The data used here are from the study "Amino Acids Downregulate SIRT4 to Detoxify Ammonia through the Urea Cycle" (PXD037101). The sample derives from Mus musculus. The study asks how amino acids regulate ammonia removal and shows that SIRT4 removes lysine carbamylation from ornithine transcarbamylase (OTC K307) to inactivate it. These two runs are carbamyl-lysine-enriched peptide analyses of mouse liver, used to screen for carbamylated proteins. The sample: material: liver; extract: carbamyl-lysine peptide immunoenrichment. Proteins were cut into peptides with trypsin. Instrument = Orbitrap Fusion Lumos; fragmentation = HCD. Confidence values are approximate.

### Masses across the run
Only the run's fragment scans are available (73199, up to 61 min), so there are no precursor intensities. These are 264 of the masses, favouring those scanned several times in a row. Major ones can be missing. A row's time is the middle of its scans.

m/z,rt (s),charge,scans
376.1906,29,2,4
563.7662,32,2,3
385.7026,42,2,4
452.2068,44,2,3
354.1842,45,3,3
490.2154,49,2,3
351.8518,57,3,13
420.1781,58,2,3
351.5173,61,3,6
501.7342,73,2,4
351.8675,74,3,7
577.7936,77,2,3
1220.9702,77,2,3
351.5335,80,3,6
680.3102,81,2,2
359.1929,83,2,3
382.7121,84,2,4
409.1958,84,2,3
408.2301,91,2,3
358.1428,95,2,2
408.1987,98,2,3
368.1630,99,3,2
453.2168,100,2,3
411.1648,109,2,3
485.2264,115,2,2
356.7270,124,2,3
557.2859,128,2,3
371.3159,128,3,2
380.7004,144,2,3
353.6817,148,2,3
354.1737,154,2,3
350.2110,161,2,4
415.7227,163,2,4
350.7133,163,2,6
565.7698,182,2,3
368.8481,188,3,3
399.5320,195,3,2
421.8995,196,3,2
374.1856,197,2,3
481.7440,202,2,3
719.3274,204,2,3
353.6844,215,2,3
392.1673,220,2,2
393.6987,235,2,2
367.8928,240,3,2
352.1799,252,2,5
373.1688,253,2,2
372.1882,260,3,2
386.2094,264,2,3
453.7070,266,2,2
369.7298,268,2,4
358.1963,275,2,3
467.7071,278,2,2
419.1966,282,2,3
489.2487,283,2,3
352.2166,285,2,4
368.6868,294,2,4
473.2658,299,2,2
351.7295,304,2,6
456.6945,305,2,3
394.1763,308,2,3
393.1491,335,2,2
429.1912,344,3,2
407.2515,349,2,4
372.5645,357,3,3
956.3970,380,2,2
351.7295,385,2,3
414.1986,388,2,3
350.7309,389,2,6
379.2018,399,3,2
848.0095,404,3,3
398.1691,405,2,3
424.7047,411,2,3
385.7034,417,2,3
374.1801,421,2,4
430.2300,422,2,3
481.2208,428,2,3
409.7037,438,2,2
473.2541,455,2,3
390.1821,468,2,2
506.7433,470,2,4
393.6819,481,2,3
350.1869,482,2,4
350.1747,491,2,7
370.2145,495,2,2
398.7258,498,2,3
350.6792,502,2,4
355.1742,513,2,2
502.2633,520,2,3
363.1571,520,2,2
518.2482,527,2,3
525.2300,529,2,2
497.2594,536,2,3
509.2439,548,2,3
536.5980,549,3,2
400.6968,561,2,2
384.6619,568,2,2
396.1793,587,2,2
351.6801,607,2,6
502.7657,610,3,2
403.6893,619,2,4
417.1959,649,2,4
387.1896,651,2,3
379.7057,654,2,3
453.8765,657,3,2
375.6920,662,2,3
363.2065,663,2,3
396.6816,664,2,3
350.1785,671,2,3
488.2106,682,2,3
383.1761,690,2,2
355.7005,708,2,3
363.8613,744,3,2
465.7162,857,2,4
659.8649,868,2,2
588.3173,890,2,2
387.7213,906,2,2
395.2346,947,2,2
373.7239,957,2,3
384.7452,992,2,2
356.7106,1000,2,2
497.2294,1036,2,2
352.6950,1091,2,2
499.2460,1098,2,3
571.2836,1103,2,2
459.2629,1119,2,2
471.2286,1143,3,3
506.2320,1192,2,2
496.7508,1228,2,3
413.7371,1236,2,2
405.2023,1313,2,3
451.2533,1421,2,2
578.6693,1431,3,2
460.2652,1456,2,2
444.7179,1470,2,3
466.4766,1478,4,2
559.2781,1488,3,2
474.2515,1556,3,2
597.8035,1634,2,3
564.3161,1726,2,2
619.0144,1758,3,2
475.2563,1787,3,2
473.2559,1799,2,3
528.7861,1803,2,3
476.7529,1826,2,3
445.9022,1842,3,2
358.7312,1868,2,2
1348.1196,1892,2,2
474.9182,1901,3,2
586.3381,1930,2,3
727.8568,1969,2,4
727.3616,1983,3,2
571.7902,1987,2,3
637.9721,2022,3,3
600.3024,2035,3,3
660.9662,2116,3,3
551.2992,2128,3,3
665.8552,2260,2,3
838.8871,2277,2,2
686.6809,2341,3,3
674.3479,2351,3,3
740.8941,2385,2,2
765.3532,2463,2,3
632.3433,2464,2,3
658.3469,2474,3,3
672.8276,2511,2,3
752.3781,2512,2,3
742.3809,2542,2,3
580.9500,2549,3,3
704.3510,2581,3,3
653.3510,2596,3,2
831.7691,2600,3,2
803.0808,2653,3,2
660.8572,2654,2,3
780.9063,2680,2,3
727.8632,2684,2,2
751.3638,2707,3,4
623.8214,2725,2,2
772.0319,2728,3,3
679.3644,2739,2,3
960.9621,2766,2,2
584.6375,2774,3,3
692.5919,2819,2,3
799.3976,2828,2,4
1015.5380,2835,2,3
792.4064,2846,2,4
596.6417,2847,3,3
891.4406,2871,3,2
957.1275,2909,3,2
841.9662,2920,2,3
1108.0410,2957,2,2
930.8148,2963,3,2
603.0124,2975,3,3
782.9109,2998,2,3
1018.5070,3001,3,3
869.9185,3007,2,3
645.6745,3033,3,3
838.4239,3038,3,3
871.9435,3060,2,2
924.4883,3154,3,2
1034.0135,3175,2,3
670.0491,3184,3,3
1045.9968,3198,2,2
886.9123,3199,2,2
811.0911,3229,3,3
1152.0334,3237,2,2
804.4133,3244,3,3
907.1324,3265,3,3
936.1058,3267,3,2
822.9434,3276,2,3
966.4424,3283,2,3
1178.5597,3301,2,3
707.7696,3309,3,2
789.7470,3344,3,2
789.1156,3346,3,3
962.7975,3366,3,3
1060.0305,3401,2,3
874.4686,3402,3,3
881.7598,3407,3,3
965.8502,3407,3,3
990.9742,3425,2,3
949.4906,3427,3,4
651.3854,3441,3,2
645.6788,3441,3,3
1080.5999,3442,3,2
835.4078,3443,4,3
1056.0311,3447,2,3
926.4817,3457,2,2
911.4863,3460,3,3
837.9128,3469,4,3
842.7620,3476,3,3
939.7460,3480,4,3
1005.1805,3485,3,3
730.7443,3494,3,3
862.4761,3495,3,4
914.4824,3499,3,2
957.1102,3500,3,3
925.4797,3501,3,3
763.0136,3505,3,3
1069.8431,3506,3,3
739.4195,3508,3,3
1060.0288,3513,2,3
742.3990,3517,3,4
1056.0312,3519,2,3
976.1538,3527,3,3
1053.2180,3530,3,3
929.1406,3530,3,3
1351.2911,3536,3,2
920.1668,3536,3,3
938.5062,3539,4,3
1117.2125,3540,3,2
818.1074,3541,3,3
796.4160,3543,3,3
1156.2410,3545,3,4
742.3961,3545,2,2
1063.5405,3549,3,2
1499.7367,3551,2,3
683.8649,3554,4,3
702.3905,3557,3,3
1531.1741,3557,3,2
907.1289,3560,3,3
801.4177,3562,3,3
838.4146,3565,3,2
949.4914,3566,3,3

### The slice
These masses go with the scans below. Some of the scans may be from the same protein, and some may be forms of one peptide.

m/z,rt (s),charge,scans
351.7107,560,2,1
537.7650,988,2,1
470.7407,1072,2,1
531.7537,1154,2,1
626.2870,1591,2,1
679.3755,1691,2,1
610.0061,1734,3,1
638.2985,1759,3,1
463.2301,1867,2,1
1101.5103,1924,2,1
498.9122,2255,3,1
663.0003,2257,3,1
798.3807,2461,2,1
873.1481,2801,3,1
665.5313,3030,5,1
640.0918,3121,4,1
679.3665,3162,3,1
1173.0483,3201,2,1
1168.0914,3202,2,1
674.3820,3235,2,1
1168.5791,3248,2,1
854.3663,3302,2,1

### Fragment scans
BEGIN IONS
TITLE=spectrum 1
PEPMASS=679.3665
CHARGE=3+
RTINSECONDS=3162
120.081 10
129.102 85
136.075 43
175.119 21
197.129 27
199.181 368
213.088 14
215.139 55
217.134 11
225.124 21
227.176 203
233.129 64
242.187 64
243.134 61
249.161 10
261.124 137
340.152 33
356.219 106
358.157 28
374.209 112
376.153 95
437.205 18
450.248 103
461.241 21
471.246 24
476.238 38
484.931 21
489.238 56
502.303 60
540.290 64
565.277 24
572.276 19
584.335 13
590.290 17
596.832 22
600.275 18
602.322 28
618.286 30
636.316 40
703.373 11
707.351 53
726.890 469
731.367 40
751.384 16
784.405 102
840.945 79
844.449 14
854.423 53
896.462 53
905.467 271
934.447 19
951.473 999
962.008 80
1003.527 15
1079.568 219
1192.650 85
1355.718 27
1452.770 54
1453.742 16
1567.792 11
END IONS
Likeliest peptide: LLEIDPYLKPFAADFQR
How sure: 99%
Protein: 1,4-alpha-glucan-branching enzyme (Gbe1, Q9D6Y9)
Matched peaks: y8 = 951.473, y12++ = 726.890, a2 = 199.181, y15++ = 905.467, y9 = 1079.568, b2 = 227.176, internal PY = 261.124, internal PYL = 374.209, b3 = 356.219, y3 = 450.248, y13++ = 784.405, internal DPY = 376.153, y10 = 1192.650, y16++ = 962.008, y14++ = 840.945, y9++ = 540.290, internal PY-CO = 233.129, internal LK = 242.187, internal LE = 243.134, internal PYLK = 502.303, internal IDPY = 489.238, internal LE-CO = 215.139, y12 = 1452.770, y15-H2O++ = 896.462, y6 = 707.351, y7 = 854.423, imm. Y = 136.075, y5 = 636.316, y8++ = 476.238, y11 = 1355.718, internal LEID = 471.246, y4 = 565.277, y10++ = 596.832, internal LE-H2O = 225.124, y1 = 175.119, y8-NH3 = 934.447, b7 = 844.449, internal DP = 213.088, b5 = 584.335, y13 = 1567.792, imm. F = 120.081

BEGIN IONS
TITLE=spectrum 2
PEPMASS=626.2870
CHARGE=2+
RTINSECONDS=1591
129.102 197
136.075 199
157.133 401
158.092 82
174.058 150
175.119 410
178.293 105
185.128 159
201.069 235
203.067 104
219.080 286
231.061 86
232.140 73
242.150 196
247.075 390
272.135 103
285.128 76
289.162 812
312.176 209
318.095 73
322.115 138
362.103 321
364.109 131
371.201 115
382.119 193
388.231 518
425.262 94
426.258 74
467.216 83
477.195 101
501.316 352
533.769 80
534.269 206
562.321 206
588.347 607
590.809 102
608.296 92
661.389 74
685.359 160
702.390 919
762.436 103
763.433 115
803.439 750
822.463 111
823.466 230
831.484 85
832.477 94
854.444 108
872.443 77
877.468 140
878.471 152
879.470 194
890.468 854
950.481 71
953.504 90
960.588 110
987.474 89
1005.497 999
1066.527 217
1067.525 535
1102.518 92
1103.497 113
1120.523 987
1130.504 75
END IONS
Likeliest peptide: MDDSTNSLVGGR
How sure: 99%
Protein: Starch-binding domain-containing protein 1 (Stbd1, Q8C7E7)
Matched peaks: y10 = 1005.497, y11 = 1120.523, y7 = 702.390, y9 = 890.468, y3 = 289.162, y8 = 803.439, y6 = 588.347, y4 = 388.231, y1 = 175.119, b2 = 247.075, y5 = 501.316, b3 = 362.103, a2 = 219.080, y7-NH3 = 685.359, y4-NH3 = 371.201, y11-NH3 = 1103.497, internal DS = 203.067, y3-NH3 = 272.135, y11-H2O = 1102.518, internal DD = 231.061, y1-NH3 = 158.092, y2 = 232.140, internal DDS = 318.095

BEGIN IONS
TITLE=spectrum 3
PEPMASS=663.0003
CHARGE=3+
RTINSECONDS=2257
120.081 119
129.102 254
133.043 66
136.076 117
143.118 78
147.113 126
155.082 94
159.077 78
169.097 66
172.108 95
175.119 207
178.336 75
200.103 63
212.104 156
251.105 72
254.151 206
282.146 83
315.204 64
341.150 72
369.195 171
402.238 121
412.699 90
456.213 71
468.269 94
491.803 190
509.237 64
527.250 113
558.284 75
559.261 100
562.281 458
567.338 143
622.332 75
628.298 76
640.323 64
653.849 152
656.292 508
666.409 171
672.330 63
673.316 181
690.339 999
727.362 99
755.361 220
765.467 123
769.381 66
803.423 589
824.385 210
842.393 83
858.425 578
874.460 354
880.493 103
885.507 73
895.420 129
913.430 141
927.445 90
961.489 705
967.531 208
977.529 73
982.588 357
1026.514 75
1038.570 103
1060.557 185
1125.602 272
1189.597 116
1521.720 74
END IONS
Likeliest peptide: ASLPPSSSAEVSAIQC[Carbamidomethyl]NIR
How sure: 99%
Protein: Peroxisomal trans-2-enoyl-CoA reductase (Pecr, Q99MZ7)
Matched peaks: y5 = 690.339, y8 = 961.489, y6 = 803.423, y16++ = 858.425, y4 = 562.281, y7 = 874.460, y1 = 175.119, b3-H2O = 254.151, y9 = 1060.557, y5-NH3 = 673.316, y10 = 1189.597, internal PPSSSA = 527.250, b8 = 727.362, b10 = 927.445, internal PPS = 282.146, b2 = 159.077, b11 = 1026.514, y14 = 1521.720, internal PPSSS = 456.213, imm. C(cam) = 133.043, b7 = 640.323

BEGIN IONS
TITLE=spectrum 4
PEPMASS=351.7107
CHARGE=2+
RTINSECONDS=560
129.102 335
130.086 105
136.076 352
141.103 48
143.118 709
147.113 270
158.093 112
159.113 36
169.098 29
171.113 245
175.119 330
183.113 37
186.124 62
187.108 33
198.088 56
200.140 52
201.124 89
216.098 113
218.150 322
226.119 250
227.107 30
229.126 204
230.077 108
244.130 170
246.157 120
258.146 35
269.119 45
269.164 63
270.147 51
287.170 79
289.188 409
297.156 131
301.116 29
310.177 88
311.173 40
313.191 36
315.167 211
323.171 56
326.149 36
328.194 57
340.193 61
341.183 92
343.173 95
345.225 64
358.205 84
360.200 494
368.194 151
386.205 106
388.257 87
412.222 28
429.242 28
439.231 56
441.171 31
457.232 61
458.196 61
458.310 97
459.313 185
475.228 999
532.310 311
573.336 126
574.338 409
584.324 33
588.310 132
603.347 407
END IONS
Likeliest peptide: VAGSVAAK
How sure: 99%
Protein: Starch-binding domain-containing protein 1 (Stbd1, Q8C7E7)
Matched peaks: a2 = 143.118, y3 = 289.188, y7 = 603.347, y1-H2O = 129.102, y2 = 218.150, y6 = 532.310, y1 = 147.113, internal GSV-H2O = 226.119, b2 = 171.113, b4 = 315.167, internal GSV = 244.130, b4-H2O = 297.156, internal AGS = 216.098, y1-NH3 = 130.086, y2-NH3 = 201.124, y4 = 388.257, a4 = 287.170, internal AGS-H2O = 198.088, a3 = 200.140, y6-NH3++ = 258.146

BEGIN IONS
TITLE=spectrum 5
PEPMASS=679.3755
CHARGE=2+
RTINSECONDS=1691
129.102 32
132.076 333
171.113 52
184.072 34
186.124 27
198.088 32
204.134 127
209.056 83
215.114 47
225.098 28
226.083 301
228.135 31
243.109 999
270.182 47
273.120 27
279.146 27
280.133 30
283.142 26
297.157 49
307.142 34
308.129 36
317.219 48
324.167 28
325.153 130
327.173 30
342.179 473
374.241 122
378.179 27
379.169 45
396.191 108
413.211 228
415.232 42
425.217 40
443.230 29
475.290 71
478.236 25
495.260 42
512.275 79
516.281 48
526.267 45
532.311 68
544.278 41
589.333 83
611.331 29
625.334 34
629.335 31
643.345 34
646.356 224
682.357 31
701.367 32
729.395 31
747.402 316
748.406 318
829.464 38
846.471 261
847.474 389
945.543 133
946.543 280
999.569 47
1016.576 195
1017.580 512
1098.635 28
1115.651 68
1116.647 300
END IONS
Likeliest peptide: NQVAVVTGGGTGIGK
How sure: 99%
Protein: Peroxisomal trans-2-enoyl-CoA reductase (Pecr, Q99MZ7)
Matched peaks: b2 = 243.109, b3 = 342.179, y9 = 747.402, b2-NH3 = 226.083, y10 = 846.471, b4 = 413.211, y8 = 646.356, y12 = 1016.576, y11 = 945.543, b3-NH3 = 325.153, y2 = 204.134, y4 = 374.241, b4-NH3 = 396.191, y7 = 589.333, y5 = 475.290, y6 = 532.311, y13 = 1115.651, internal VA = 171.113, y3 = 317.219, internal VAV = 270.182, a2 = 215.114, b5-NH3 = 495.260, y1-H2O = 129.102, y8-NH3 = 629.335, internal QV = 228.135, y9-H2O = 729.395, b3-H2O = 324.167, b2-H2O = 225.098, internal TGGG = 273.120, y2-H2O = 186.124

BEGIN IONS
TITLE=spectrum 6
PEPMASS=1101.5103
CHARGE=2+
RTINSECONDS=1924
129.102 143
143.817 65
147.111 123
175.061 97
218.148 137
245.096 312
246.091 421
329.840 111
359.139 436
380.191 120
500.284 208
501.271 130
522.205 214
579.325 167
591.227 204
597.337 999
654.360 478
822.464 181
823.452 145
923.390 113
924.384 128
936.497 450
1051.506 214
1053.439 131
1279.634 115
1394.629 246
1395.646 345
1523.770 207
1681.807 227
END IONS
Likeliest peptide: [Acetyl]-AMNYSAKDEVDGGPAGPPGGAAK
How sure: 99%
Protein: Cell cycle control protein 50A (Tmem30a, Q8VEK0)
Matched peaks: y7 = 597.337, y8 = 654.360, y12 = 936.497, b3 = 359.139, internal MN = 246.091, b2 = 245.096, y16 = 1394.629, b4 = 522.205, y13 = 1051.506, y6 = 500.284, b5-H2O = 591.227, y1-H2O = 129.102, y2 = 218.148, y1 = 147.111, internal PPGGA = 380.191, y15 = 1279.634, b8 = 923.390

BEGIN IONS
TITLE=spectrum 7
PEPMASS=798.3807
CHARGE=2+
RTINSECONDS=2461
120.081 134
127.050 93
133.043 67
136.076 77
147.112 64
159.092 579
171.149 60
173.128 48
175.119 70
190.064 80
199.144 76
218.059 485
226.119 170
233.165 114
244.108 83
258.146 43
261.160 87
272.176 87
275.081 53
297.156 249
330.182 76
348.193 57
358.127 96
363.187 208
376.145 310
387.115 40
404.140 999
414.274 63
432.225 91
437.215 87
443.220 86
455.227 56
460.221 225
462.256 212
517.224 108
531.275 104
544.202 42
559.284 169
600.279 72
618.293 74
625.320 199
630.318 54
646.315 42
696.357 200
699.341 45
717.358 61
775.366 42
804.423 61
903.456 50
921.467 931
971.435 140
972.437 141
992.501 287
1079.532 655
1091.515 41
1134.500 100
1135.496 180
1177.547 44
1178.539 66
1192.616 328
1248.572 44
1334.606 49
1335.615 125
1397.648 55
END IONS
Likeliest peptide: C[Carbamidomethyl]GWLSAPQAYVSEK
How sure: 99%
Protein: 1,4-alpha-glucan-branching enzyme (Gbe1, Q9D6Y9)
Matched peaks: b3 = 404.140, y8 = 921.467, y10 = 1079.532, imm. W = 159.092, b2 = 218.059, y11 = 1192.616, a3 = 376.145, y9 = 992.501, internal APQ = 297.156, internal PQAY = 460.221, y4 = 462.256, y3 = 363.187, y6 = 696.357, y5 = 625.320, internal PQ = 226.119, internal PQAYV = 559.284, b9 M+1 = 972.437, b9 = 971.435, b4 = 517.224, b10 = 1134.500, internal GW = 244.108, a2 = 190.064, imm. Y = 136.076, a1 = 133.043, y1 = 147.112, y8-H2O = 903.456, y2-H2O = 258.146, internal PQAYVS = 646.315

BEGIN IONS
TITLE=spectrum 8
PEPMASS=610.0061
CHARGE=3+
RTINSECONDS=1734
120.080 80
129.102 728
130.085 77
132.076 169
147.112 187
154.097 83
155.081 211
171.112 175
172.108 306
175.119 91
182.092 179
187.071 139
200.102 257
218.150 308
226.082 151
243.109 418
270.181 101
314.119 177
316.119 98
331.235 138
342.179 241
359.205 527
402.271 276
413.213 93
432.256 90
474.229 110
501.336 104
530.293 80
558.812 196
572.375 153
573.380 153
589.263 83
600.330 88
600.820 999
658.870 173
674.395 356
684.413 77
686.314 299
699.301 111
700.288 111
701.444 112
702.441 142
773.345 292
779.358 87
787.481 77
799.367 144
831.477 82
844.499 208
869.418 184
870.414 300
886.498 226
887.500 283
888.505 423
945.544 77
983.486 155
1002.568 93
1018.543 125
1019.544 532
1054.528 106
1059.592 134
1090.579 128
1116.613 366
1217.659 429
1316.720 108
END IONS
Relative to scan 5, the neutral mass is about 470.26 Da heavier. Recurring here: scan 5's b2, b3 and b4. Shifted by that mass: scan 5's y2 to 674.395 (y6 here), y3 to 787.481 (y7 here), y4 to 844.499 (y8 here), y5 to 945.544 (y9 here), y6 to 1002.568 (y10 here).
Likeliest peptide: NQVAVVTGGGTGIGK[Carbamidomethyl]AVSR
How sure: 75%
Protein: Peroxisomal trans-2-enoyl-CoA reductase (Pecr, Q99MZ7), if the peptide is right
Matched peaks: y13-NH3++ = 600.820, y13 = 1217.659, b2 = 243.109, y12 = 1116.613, y6 = 674.395, y3-H2O++ = 172.108, b3 = 342.179, y8 = 844.499, y12++ = 558.812, y14++ = 658.870, b2-NH3 = 226.082, y11 = 1059.592, y14 = 1316.720, internal VAV = 270.181, y10 = 1002.568, b4 = 413.213, y1 = 175.119, y4 = 432.256, y13-H2O++ = 600.330, y11++ = 530.293, y7 = 787.481, y9 = 945.544

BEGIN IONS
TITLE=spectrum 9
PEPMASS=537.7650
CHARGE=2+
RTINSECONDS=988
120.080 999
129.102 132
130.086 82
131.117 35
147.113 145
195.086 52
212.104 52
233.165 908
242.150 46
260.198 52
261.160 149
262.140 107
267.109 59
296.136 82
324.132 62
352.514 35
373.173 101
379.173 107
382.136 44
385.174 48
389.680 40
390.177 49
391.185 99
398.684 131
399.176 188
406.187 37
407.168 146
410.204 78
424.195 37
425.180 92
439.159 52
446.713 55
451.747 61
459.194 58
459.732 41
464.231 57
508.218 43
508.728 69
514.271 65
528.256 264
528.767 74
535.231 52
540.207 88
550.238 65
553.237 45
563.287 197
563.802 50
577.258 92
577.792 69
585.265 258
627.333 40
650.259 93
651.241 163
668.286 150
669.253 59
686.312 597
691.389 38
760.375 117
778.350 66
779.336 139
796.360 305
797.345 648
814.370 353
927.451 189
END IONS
Likeliest peptide: FLQTGHEDK
How sure: 99%
Protein: Starch-binding domain-containing protein 1 (Stbd1, Q8C7E7)
Matched peaks: imm. F = 120.080, a2 = 233.165, y7-NH3 = 797.345, y6 = 686.312, y7 = 814.370, b7-NH3 = 796.360, y5 = 585.265, y8 = 927.451, y7-NH3++ = 399.176, b2 = 261.160, y1 = 147.113, y1-H2O = 129.102, b7-NH3++ = 398.684, y2 = 262.140, y3-H2O = 373.173, y3 = 391.185, internal TGHE = 425.180, internal TGH = 296.136, y1-NH3 = 130.086, internal GHE = 324.132, internal HE = 267.109, y8++ = 464.231, internal GH = 195.086, internal GHED = 439.159, internal LQ = 242.150, internal HED = 382.136, internal QTGH = 424.195

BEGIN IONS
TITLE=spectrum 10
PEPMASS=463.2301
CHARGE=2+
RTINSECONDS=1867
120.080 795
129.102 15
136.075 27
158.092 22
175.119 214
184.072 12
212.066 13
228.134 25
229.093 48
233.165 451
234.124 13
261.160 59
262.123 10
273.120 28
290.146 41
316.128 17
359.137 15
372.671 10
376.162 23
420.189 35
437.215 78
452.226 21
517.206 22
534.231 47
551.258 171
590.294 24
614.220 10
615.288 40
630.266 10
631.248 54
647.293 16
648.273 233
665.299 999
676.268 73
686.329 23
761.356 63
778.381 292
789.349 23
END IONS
Likeliest peptide: FLNNFDR
How sure: 99%
Protein: 1,4-alpha-glucan-branching enzyme (Gbe1, Q9D6Y9)
Matched peaks: y5 = 665.299, imm. F = 120.080, a2 = 233.165, y6 = 778.381, y5-NH3 = 648.273, y1 = 175.119, y4 = 551.258, y3 = 437.215, y6-NH3 = 761.356, b2 = 261.160, internal NN = 229.093, y4-NH3 = 534.231, y2 = 290.146, y3-NH3 = 420.189, y2-NH3 = 273.120, internal LN = 228.134, internal NNF = 376.162, y1-NH3 = 158.092, y5-H2O = 647.293

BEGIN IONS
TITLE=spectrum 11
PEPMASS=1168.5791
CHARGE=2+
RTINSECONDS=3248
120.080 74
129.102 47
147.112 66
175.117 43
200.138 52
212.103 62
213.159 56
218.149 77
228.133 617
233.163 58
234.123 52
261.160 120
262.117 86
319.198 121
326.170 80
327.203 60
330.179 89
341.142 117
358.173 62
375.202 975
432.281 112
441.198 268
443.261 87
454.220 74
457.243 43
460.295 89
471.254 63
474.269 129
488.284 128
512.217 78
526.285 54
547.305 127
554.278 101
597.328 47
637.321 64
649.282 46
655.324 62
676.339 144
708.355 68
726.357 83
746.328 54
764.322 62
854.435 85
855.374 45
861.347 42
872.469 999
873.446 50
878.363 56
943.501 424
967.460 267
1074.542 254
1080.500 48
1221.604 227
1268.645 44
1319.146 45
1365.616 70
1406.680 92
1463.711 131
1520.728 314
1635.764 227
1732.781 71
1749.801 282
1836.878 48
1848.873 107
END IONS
Likeliest peptide: INFLVNN[Deamidated]GGGQFMAPVEDITAK
How sure: 98%
Protein: Peroxisomal trans-2-enoyl-CoA reductase (Pecr, Q99MZ7)
Matched peaks: y8 = 872.469, b3 = 375.202, b2 = 228.133, y9 = 943.501, y15 = 1520.728, y17 = 1749.801, internal PVED = 441.198, y10 = 1074.542, y16 = 1635.764, y11 = 1221.604, y6 = 676.339, y14 = 1463.711, internal NFLV = 474.269, b4 = 488.284, y5 = 547.305, y3 = 319.198, internal FL = 261.160, y4 = 432.281, y18 = 1848.873, internal PVEDI = 554.278, y13 = 1406.680, internal NF = 262.117, internal PVE = 326.170, y2 = 218.149, imm. F = 120.080, y17-NH3 = 1732.781, y1 = 147.112, b4-NH3 = 471.254, internal PVEDIT = 655.324, b3-NH3 = 358.173, internal LVN = 327.203, internal FL-CO = 233.163, internal LV = 213.159, a2 = 200.138, internal NF-CO = 234.123, b8 = 873.446, y1-H2O = 129.102

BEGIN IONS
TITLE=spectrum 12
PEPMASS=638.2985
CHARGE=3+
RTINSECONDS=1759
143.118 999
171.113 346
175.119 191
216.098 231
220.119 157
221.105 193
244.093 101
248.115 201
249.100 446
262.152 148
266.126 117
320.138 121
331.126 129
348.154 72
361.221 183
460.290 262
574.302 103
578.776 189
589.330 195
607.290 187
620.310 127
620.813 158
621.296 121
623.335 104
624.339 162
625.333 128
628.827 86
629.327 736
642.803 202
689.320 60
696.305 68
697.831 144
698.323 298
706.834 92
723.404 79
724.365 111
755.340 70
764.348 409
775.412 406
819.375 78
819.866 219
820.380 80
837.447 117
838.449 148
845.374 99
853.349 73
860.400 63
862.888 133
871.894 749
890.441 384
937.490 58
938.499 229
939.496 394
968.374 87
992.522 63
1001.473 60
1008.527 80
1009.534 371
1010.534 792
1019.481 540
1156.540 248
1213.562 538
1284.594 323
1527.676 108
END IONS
Likeliest peptide: AVSQDQAGHEDWEVVSR
How sure: 99%
Protein: Starch-binding domain-containing protein 1 (Stbd1, Q8C7E7)
Matched peaks: a2 = 143.118, y15++ = 871.894, y8 = 1019.481, y10 = 1213.562, y13++ = 764.348, y6 = 775.412, y7 = 890.441, b2 = 171.113, y11 = 1284.594, y12-NH3++ = 698.323, y4 = 460.290, y9 = 1156.540, internal SQ = 216.098, y14-NH3++ = 819.866, y11++ = 642.803, y5 = 589.330, y1 = 175.119, y9++ = 578.776, y10++ = 607.290, y3 = 361.221, y2 = 262.152, y12-H2O++ = 697.831, y15-H2O++ = 862.888, internal SQD = 331.126, internal AGH = 266.126, y13 = 1527.676, internal QD = 244.093, y12++ = 706.834, y14-H2O++ = 819.375, y13-H2O++ = 755.340, y8-H2O = 1001.473

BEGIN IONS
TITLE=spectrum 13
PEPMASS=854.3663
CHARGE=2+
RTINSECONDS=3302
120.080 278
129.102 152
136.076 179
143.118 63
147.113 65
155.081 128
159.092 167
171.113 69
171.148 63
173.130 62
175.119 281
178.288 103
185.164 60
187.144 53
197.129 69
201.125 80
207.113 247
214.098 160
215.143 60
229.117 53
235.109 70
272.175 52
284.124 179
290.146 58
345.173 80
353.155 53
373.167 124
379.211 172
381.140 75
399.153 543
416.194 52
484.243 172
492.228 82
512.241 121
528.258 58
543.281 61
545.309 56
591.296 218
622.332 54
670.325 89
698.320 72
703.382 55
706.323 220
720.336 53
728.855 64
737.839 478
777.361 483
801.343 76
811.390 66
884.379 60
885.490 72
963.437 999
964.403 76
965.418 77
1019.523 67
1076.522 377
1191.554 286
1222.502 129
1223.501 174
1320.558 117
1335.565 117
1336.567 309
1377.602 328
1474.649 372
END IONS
Likeliest peptide: WWLEEYC[Carbamidomethyl]FDGFR
How sure: 99%
Protein: 1,4-alpha-glucan-branching enzyme (Gbe1, Q9D6Y9)
Matched peaks: y1 = 175.119, imm. F = 120.080, imm. Y = 136.076, y9 M+1 = 1223.501, y3 = 379.211, imm. W = 159.092, y9 = 1222.502, b2 = 373.167, y10 = 1335.565, a2 = 345.173, y6 = 801.343, y7 = 964.403

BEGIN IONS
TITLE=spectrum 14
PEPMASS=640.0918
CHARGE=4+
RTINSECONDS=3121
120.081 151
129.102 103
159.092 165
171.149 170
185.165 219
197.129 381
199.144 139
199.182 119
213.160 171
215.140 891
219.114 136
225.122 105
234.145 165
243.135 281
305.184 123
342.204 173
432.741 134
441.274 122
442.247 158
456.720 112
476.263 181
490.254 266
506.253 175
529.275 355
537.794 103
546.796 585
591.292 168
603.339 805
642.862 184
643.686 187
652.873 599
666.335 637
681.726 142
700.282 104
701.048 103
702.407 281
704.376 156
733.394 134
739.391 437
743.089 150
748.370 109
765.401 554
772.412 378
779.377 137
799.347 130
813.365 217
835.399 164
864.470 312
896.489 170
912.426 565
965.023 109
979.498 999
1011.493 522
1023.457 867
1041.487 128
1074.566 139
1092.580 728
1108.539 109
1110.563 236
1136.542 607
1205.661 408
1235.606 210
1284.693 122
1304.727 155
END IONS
Likeliest peptide: ELVDTAHSMGIVVLLDVVHSHASK
How sure: 99%
Protein: 1,4-alpha-glucan-branching enzyme (Gbe1, Q9D6Y9)
Matched peaks: y9 = 979.498, a2 = 215.140, b10-H2O = 1023.457, y11++ = 603.339, y10 = 1092.580, y6 = 666.335, b11-H2O = 1136.542, y12++ = 652.873, y10++ = 546.796, y7 = 765.401, y21+++ = 739.391, y11 = 1205.661, y22+++ = 772.412, y5 = 529.275, y8 = 864.470, b2 = 243.135, y13++ = 702.407, y9++ = 490.254, internal LV-CO = 185.165, b12-H2O = 1235.606, y18+++ = 643.686, b3 = 342.204, internal LV = 213.160, internal VV-CO = 171.149, y17++ = 896.489, y2 = 234.145, b8-H2O = 835.399, y4 = 442.247, y12 = 1304.727, y10-H2O = 1074.566, internal VV = 199.144, y8++ = 432.741, b14++ = 733.394, y3 = 305.184, internal VLLD = 441.274, y18++ = 965.023, b7-H2O = 748.370, b2-H2O = 225.122, y1-H2O = 129.102, y10-H2O++ = 537.794, y20+++ = 701.048

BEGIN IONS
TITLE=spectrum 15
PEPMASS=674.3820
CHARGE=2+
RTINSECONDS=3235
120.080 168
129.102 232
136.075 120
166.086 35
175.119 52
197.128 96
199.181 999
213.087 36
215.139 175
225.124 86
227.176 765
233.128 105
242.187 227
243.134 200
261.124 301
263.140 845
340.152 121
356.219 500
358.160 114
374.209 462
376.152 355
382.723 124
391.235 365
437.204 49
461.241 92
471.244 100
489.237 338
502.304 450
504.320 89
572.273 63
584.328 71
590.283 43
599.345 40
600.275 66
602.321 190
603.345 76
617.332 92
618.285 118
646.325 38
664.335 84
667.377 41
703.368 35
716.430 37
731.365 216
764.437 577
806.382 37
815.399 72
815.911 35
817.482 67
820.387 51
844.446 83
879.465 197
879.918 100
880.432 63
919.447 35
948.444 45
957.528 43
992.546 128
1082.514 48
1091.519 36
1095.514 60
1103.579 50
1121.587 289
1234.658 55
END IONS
Against scan 1, this peptide measures about 688.33 Da lighter. Recurring here: that scan's b2, b3, b5 and b7. Moved by the same mass: scan 1's y8 to 263.140 (y2 here), y9 to 391.235 (y3 here), y10 to 504.320 (y4 here), y11 to 667.377 (y5 here), y12 to 764.437 (y6 here).
Likeliest peptide: LLEIDPYLKPF
How sure: 99%
Protein: 1,4-alpha-glucan-branching enzyme (Gbe1, Q9D6Y9)
Matched peaks: a2 = 199.181, y2 = 263.140, b2 = 227.176, y6 = 764.437, b3 = 356.219, y3-NH3 = 374.209, internal PYLK = 502.304, y3 = 391.235, internal DPY = 376.152, internal IDPY = 489.237, internal PY = 261.124, y9 = 1121.587, internal LK = 242.187, internal LE = 243.134, y7 = 879.465, internal LE-CO = 215.139, imm. F = 120.080, y8 = 992.546, y6++ = 382.723, internal EID-H2O = 340.152, imm. Y = 136.075, internal EID = 358.160, internal PY-CO = 233.128, internal LEID = 471.244, y4 = 504.320, internal LE-H2O = 225.124, b7 = 844.446, b5 = 584.328, y10 = 1234.658, y9-H2O = 1103.579, b8 = 957.528, y5 = 667.377, internal DP = 213.087, y1 = 166.086

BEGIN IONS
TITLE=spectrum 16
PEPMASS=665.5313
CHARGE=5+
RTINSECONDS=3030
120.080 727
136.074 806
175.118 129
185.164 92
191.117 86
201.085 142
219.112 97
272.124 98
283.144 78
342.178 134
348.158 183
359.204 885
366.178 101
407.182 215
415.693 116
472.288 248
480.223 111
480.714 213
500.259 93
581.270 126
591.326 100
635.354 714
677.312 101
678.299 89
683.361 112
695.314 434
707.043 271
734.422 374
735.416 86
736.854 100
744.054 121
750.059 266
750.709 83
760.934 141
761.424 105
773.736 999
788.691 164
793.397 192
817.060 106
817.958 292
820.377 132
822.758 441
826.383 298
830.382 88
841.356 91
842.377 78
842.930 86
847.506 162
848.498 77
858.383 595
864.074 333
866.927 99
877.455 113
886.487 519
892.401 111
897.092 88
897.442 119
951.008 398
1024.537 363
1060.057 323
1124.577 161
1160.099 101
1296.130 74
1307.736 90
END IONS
Likeliest peptide: LDHNTNYFAEAFEHNGRPYSLLVYIPSR
How sure: 99%
Protein: 1,4-alpha-glucan-branching enzyme (Gbe1, Q9D6Y9)
Matched peaks: y20+++ = 773.736, y3 = 359.204, imm. Y = 136.074, imm. F = 120.080, y5 = 635.354, b7 = 858.383, y15++ = 886.487, y21+++ = 822.758, b6 = 695.314, y16++ = 951.008, y6 = 734.422, y17++ = 1024.537, b22+++ = 864.074, y18++ = 1060.057, b21+++ = 826.383, y14++ = 817.958, y18+++ = 707.043, y19+++ = 750.059, y4 = 472.288, b6++ = 348.158, b20+++ = 788.691, y7 = 847.506, y19++ = 1124.577, internal AE = 201.085, y13++ = 760.934, y3-NH3 = 342.178, y1 = 175.118, b5 = 581.270, y17+++ = 683.361, b4 = 480.223, b3 = 366.178, y20++ = 1160.099, y15+++ = 591.326, internal AEA = 272.124, internal FA = 219.112, b7-NH3 = 841.356, y11 = 1307.736, b23+++ = 897.092, a7 = 830.382, internal FA-CO = 191.117

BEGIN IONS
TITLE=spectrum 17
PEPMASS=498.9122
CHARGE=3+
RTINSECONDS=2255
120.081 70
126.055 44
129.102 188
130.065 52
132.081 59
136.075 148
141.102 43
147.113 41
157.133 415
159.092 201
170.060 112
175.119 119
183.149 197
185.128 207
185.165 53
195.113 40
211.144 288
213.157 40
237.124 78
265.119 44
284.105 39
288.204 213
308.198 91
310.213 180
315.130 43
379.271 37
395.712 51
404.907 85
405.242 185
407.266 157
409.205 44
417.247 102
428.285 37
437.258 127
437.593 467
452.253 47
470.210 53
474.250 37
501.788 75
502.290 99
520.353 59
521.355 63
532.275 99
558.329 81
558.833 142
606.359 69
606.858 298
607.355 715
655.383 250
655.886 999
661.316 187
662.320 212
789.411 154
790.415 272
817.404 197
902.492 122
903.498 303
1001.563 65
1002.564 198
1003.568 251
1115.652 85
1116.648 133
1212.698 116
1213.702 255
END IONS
Likeliest peptide: WNTYIPLHYC[Carbamidomethyl]K
How sure: 90%
Protein: Starch-binding domain-containing protein 1 (Stbd1, Q8C7E7)
Matched peaks: imm. W = 159.092, y6 = 817.404, y1-H2O = 129.102, imm. Y = 136.075, y3 = 470.210, y6++ = 409.205, y1 = 147.113, b2-NH3 = 284.105
Apparently also in the isolation window: LAPPLVIKEDEIR (3+, m/z 498.30): y1 = 175.119, b2 = 185.128, y2 = 288.204, y3 = 417.247, y4 = 532.275, y5 = 661.316, y6 = 789.411, y7 = 902.492, y8 = 1001.563

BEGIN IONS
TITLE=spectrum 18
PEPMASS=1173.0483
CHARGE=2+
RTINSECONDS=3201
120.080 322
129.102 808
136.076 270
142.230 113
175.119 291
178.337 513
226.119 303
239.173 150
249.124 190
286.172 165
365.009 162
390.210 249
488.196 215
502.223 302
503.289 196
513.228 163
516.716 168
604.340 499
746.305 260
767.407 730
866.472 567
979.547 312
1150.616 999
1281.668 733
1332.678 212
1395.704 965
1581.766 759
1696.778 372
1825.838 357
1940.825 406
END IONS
Likeliest peptide: EFKDEDWNMGNIVYTLTNR
How sure: 99%
Protein: 1,4-alpha-glucan-branching enzyme (Gbe1, Q9D6Y9)
Matched peaks: y10 = 1150.616, y12 = 1395.704, y13 = 1581.766, y11 = 1281.668, y6 = 767.407, y7 = 866.472, y5 = 604.340, y14 = 1696.778, y15 = 1825.838, imm. F = 120.080, y8 = 979.547, b4-H2O = 502.223, y1 = 175.119, imm. Y = 136.076, b6-H2O = 746.305, y3 = 390.210, internal KDED = 488.196, y4 = 503.289, a2 = 249.124

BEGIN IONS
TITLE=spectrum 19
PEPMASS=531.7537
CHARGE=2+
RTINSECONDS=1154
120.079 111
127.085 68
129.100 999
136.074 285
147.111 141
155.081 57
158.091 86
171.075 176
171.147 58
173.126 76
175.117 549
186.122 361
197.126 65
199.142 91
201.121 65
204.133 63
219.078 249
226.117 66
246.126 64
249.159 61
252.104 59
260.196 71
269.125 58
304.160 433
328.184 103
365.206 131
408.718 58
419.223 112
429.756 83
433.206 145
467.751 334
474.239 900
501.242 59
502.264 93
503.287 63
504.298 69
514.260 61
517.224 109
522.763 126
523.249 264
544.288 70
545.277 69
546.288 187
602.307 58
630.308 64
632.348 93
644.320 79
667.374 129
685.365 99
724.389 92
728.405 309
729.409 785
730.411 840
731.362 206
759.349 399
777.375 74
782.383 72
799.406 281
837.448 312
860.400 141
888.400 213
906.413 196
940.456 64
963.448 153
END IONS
Likeliest peptide: DMNRLEER
How sure: 98%
Protein: 1,4-alpha-glucan-branching enzyme (Gbe1, Q9D6Y9)
Matched peaks: y7++ = 474.239, y1 = 175.117, y2 = 304.160, b6 = 759.349, y6-NH3 = 799.406, p-NH3++ = 523.249, a2 = 219.078, b7 = 888.400, y4 = 546.288, y3 = 433.206, a7 = 860.400, b4 = 517.224, y5-NH3 = 685.365, y1-NH3 = 158.091, b5 = 630.308, a5 = 602.307, y6++ = 408.718

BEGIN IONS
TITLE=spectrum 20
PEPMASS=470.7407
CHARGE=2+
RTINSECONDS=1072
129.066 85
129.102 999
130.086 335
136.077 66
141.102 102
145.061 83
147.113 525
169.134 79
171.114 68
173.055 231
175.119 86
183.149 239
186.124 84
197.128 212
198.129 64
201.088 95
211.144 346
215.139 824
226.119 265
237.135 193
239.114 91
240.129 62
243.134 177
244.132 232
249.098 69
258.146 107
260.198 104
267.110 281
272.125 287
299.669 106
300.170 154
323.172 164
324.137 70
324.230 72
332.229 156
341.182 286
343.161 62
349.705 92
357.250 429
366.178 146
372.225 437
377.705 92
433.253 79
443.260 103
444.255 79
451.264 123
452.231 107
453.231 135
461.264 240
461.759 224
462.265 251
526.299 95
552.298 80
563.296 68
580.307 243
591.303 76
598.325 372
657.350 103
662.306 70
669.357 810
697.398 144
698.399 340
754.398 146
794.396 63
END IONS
Likeliest peptide: DGVAEPPQK
How sure: 99%
Protein: Starch-binding domain-containing protein 1 (Stbd1, Q8C7E7)
Matched peaks: y1-H2O = 129.102, y6 = 669.357, y1 = 147.113, y3 = 372.225, y5 = 598.325, y1-NH3 = 130.086, b3 = 272.125, y5-H2O = 580.307, a3 = 244.132, b2 = 173.055, internal PPQ = 323.172, y4-H2O = 451.264, y2-NH3 = 258.146, a2 = 145.061, b4 = 343.161

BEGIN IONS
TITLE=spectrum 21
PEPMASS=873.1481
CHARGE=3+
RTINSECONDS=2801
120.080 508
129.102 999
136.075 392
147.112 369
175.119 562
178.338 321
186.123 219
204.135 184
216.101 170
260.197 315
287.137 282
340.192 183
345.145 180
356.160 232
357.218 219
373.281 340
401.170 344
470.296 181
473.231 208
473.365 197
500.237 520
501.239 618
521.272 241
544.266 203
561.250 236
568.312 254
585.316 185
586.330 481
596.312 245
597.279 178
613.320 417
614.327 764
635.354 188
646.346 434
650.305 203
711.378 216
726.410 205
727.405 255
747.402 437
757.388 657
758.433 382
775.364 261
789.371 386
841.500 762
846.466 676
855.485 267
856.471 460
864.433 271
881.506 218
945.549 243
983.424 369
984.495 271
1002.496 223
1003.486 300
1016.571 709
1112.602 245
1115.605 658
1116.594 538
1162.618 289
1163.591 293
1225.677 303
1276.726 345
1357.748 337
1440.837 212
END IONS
Likeliest peptide: TGQSYLAAGLLK[Carbamidomethyl]NQVAVVTGGGTGIGK
How sure: 40%
Protein: Peroxisomal trans-2-enoyl-CoA reductase (Pecr, Q99MZ7), if the peptide is right
Matched peaks: y1-H2O = 129.102, y12 = 1016.571, y10 = 846.466, y9 = 747.402, y8 = 646.346, imm. Y = 136.075, y1 = 147.112, y15 = 1357.748, y14-H2O = 1225.677, b3 = 287.137, b8-NH3 = 775.364, y11 = 945.549, b4-H2O = 356.160, y2-H2O = 186.123, y4-NH3 = 357.218, b6 = 650.305, y2 = 204.135

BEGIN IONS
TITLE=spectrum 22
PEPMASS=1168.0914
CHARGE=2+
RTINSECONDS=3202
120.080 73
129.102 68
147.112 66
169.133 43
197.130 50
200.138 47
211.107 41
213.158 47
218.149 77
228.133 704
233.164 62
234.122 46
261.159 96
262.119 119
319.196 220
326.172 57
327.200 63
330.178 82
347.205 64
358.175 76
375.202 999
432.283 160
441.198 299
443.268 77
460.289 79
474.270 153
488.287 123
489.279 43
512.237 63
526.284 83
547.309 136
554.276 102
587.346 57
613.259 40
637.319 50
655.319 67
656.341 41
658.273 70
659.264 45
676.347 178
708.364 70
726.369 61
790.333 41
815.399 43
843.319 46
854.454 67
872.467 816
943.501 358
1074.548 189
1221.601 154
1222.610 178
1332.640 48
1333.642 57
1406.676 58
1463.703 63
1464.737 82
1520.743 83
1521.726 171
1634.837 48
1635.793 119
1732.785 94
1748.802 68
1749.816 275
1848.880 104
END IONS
Relative to scan 11, this peptide measures about 0.98 Da lighter. The peaks in common include scan 11's y4, y5, y6, y9, y10, y11, y13 and y15. Shifted by that mass: that scan's b8 to 872.467, y17 to 1748.802.
Likeliest peptide: INFLVNNGGGQFMAPVEDITAK
How sure: 99%
Protein: Peroxisomal trans-2-enoyl-CoA reductase (Pecr, Q99MZ7)
Matched peaks: b3 = 375.202, b8 = 872.467, b2 = 228.133, y9 = 943.501, internal PVED = 441.198, y3 = 319.196, y10 = 1074.548, y11 M+1 = 1222.610, y6 = 676.347, y4 = 432.283, y11 = 1221.601, internal NFLV = 474.270, y5 = 547.309, b4 = 488.287, internal NF = 262.119, internal PVEDI = 554.276, internal FL = 261.159, y15 = 1520.743, a4 = 460.289, y2 = 218.149, b3-NH3 = 358.175, imm. F = 120.080, y1-H2O = 129.102, y17 = 1748.802, b8-H2O = 854.454, y1 = 147.112, a3 = 347.205, b14 = 1463.703, internal LVN = 327.200, internal FL-CO = 233.164, y13 = 1406.676, internal PVE = 326.172, b5 = 587.346, y12-NH3 M+1 = 1333.642, internal PV = 197.130, y12-NH3 = 1332.640, a2 = 200.138, internal LV = 213.158, internal NF-CO = 234.122, internal PV-CO = 169.133, b2-NH3 = 211.107

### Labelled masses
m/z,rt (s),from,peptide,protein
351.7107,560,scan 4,VAGSVAAK,Stbd1
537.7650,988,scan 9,FLQTGHEDK,Stbd1
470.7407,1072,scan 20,DGVAEPPQK,Stbd1
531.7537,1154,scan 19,DMNRLEER,Gbe1
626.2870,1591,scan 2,MDDSTNSLVGGR,Stbd1
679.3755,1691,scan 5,NQVAVVTGGGTGIGK,Pecr
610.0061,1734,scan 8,NQVAVVTGGGTGIGK[Carbamidomethyl]AVSR (uncertain),"Pecr, if the peptide is right"
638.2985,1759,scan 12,AVSQDQAGHEDWEVVSR,Stbd1
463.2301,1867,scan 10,FLNNFDR,Gbe1
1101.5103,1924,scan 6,[Acetyl]-AMNYSAKDEVDGGPAGPPGGAAK,Tmem30a
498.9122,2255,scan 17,WNTYIPLHYC[Carbamidomethyl]K,Stbd1
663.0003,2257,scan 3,ASLPPSSSAEVSAIQC[Carbamidomethyl]NIR,Pecr
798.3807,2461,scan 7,C[Carbamidomethyl]GWLSAPQAYVSEK,Gbe1
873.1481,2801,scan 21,TGQSYLAAGLLK[Carbamidomethyl]NQVAVVTGGGTGIGK (only a guess),"Pecr, if the peptide is right"
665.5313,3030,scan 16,LDHNTNYFAEAFEHNGRPYSLLVYIPSR,Gbe1
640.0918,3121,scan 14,ELVDTAHSMGIVVLLDVVHSHASK,Gbe1
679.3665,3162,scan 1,LLEIDPYLKPFAADFQR,Gbe1
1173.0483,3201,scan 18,EFKDEDWNMGNIVYTLTNR,Gbe1
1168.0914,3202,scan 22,INFLVNNGGGQFMAPVEDITAK,Pecr
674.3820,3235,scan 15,LLEIDPYLKPF,Gbe1
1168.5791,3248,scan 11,INFLVNN[Deamidated]GGGQFMAPVEDITAK,Pecr
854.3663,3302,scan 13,WWLEEYC[Carbamidomethyl]FDGFR,Gbe1

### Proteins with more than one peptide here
- Scans 1, 7, 10, 13, 14, 15, 16, 18 and 19: 9 peptides of 1,4-alpha-glucan-branching enzyme (Gbe1, Q9D6Y9). These scans cover residues 31-47, 271-294, 344-355, 449-467, 579-607 and 663-690 of its 702 residues.
- Scans 2, 4, 9, 12, 17 and 20: 6 peptides of Starch-binding domain-containing protein 1 (Stbd1, Q8C7E7). These scans cover residues 33-41, 157-164, 177-193, 217-228, 273-283 and 321-329 of its 338 residues.
- Scans 3, 5, 11 and 22: 3 peptides of Peroxisomal trans-2-enoyl-CoA reductase (Pecr, Q99MZ7). These scans cover residues 18-32, 64-82 and 101-122 of its 303 residues. Scans 8 and 21 may belong here too.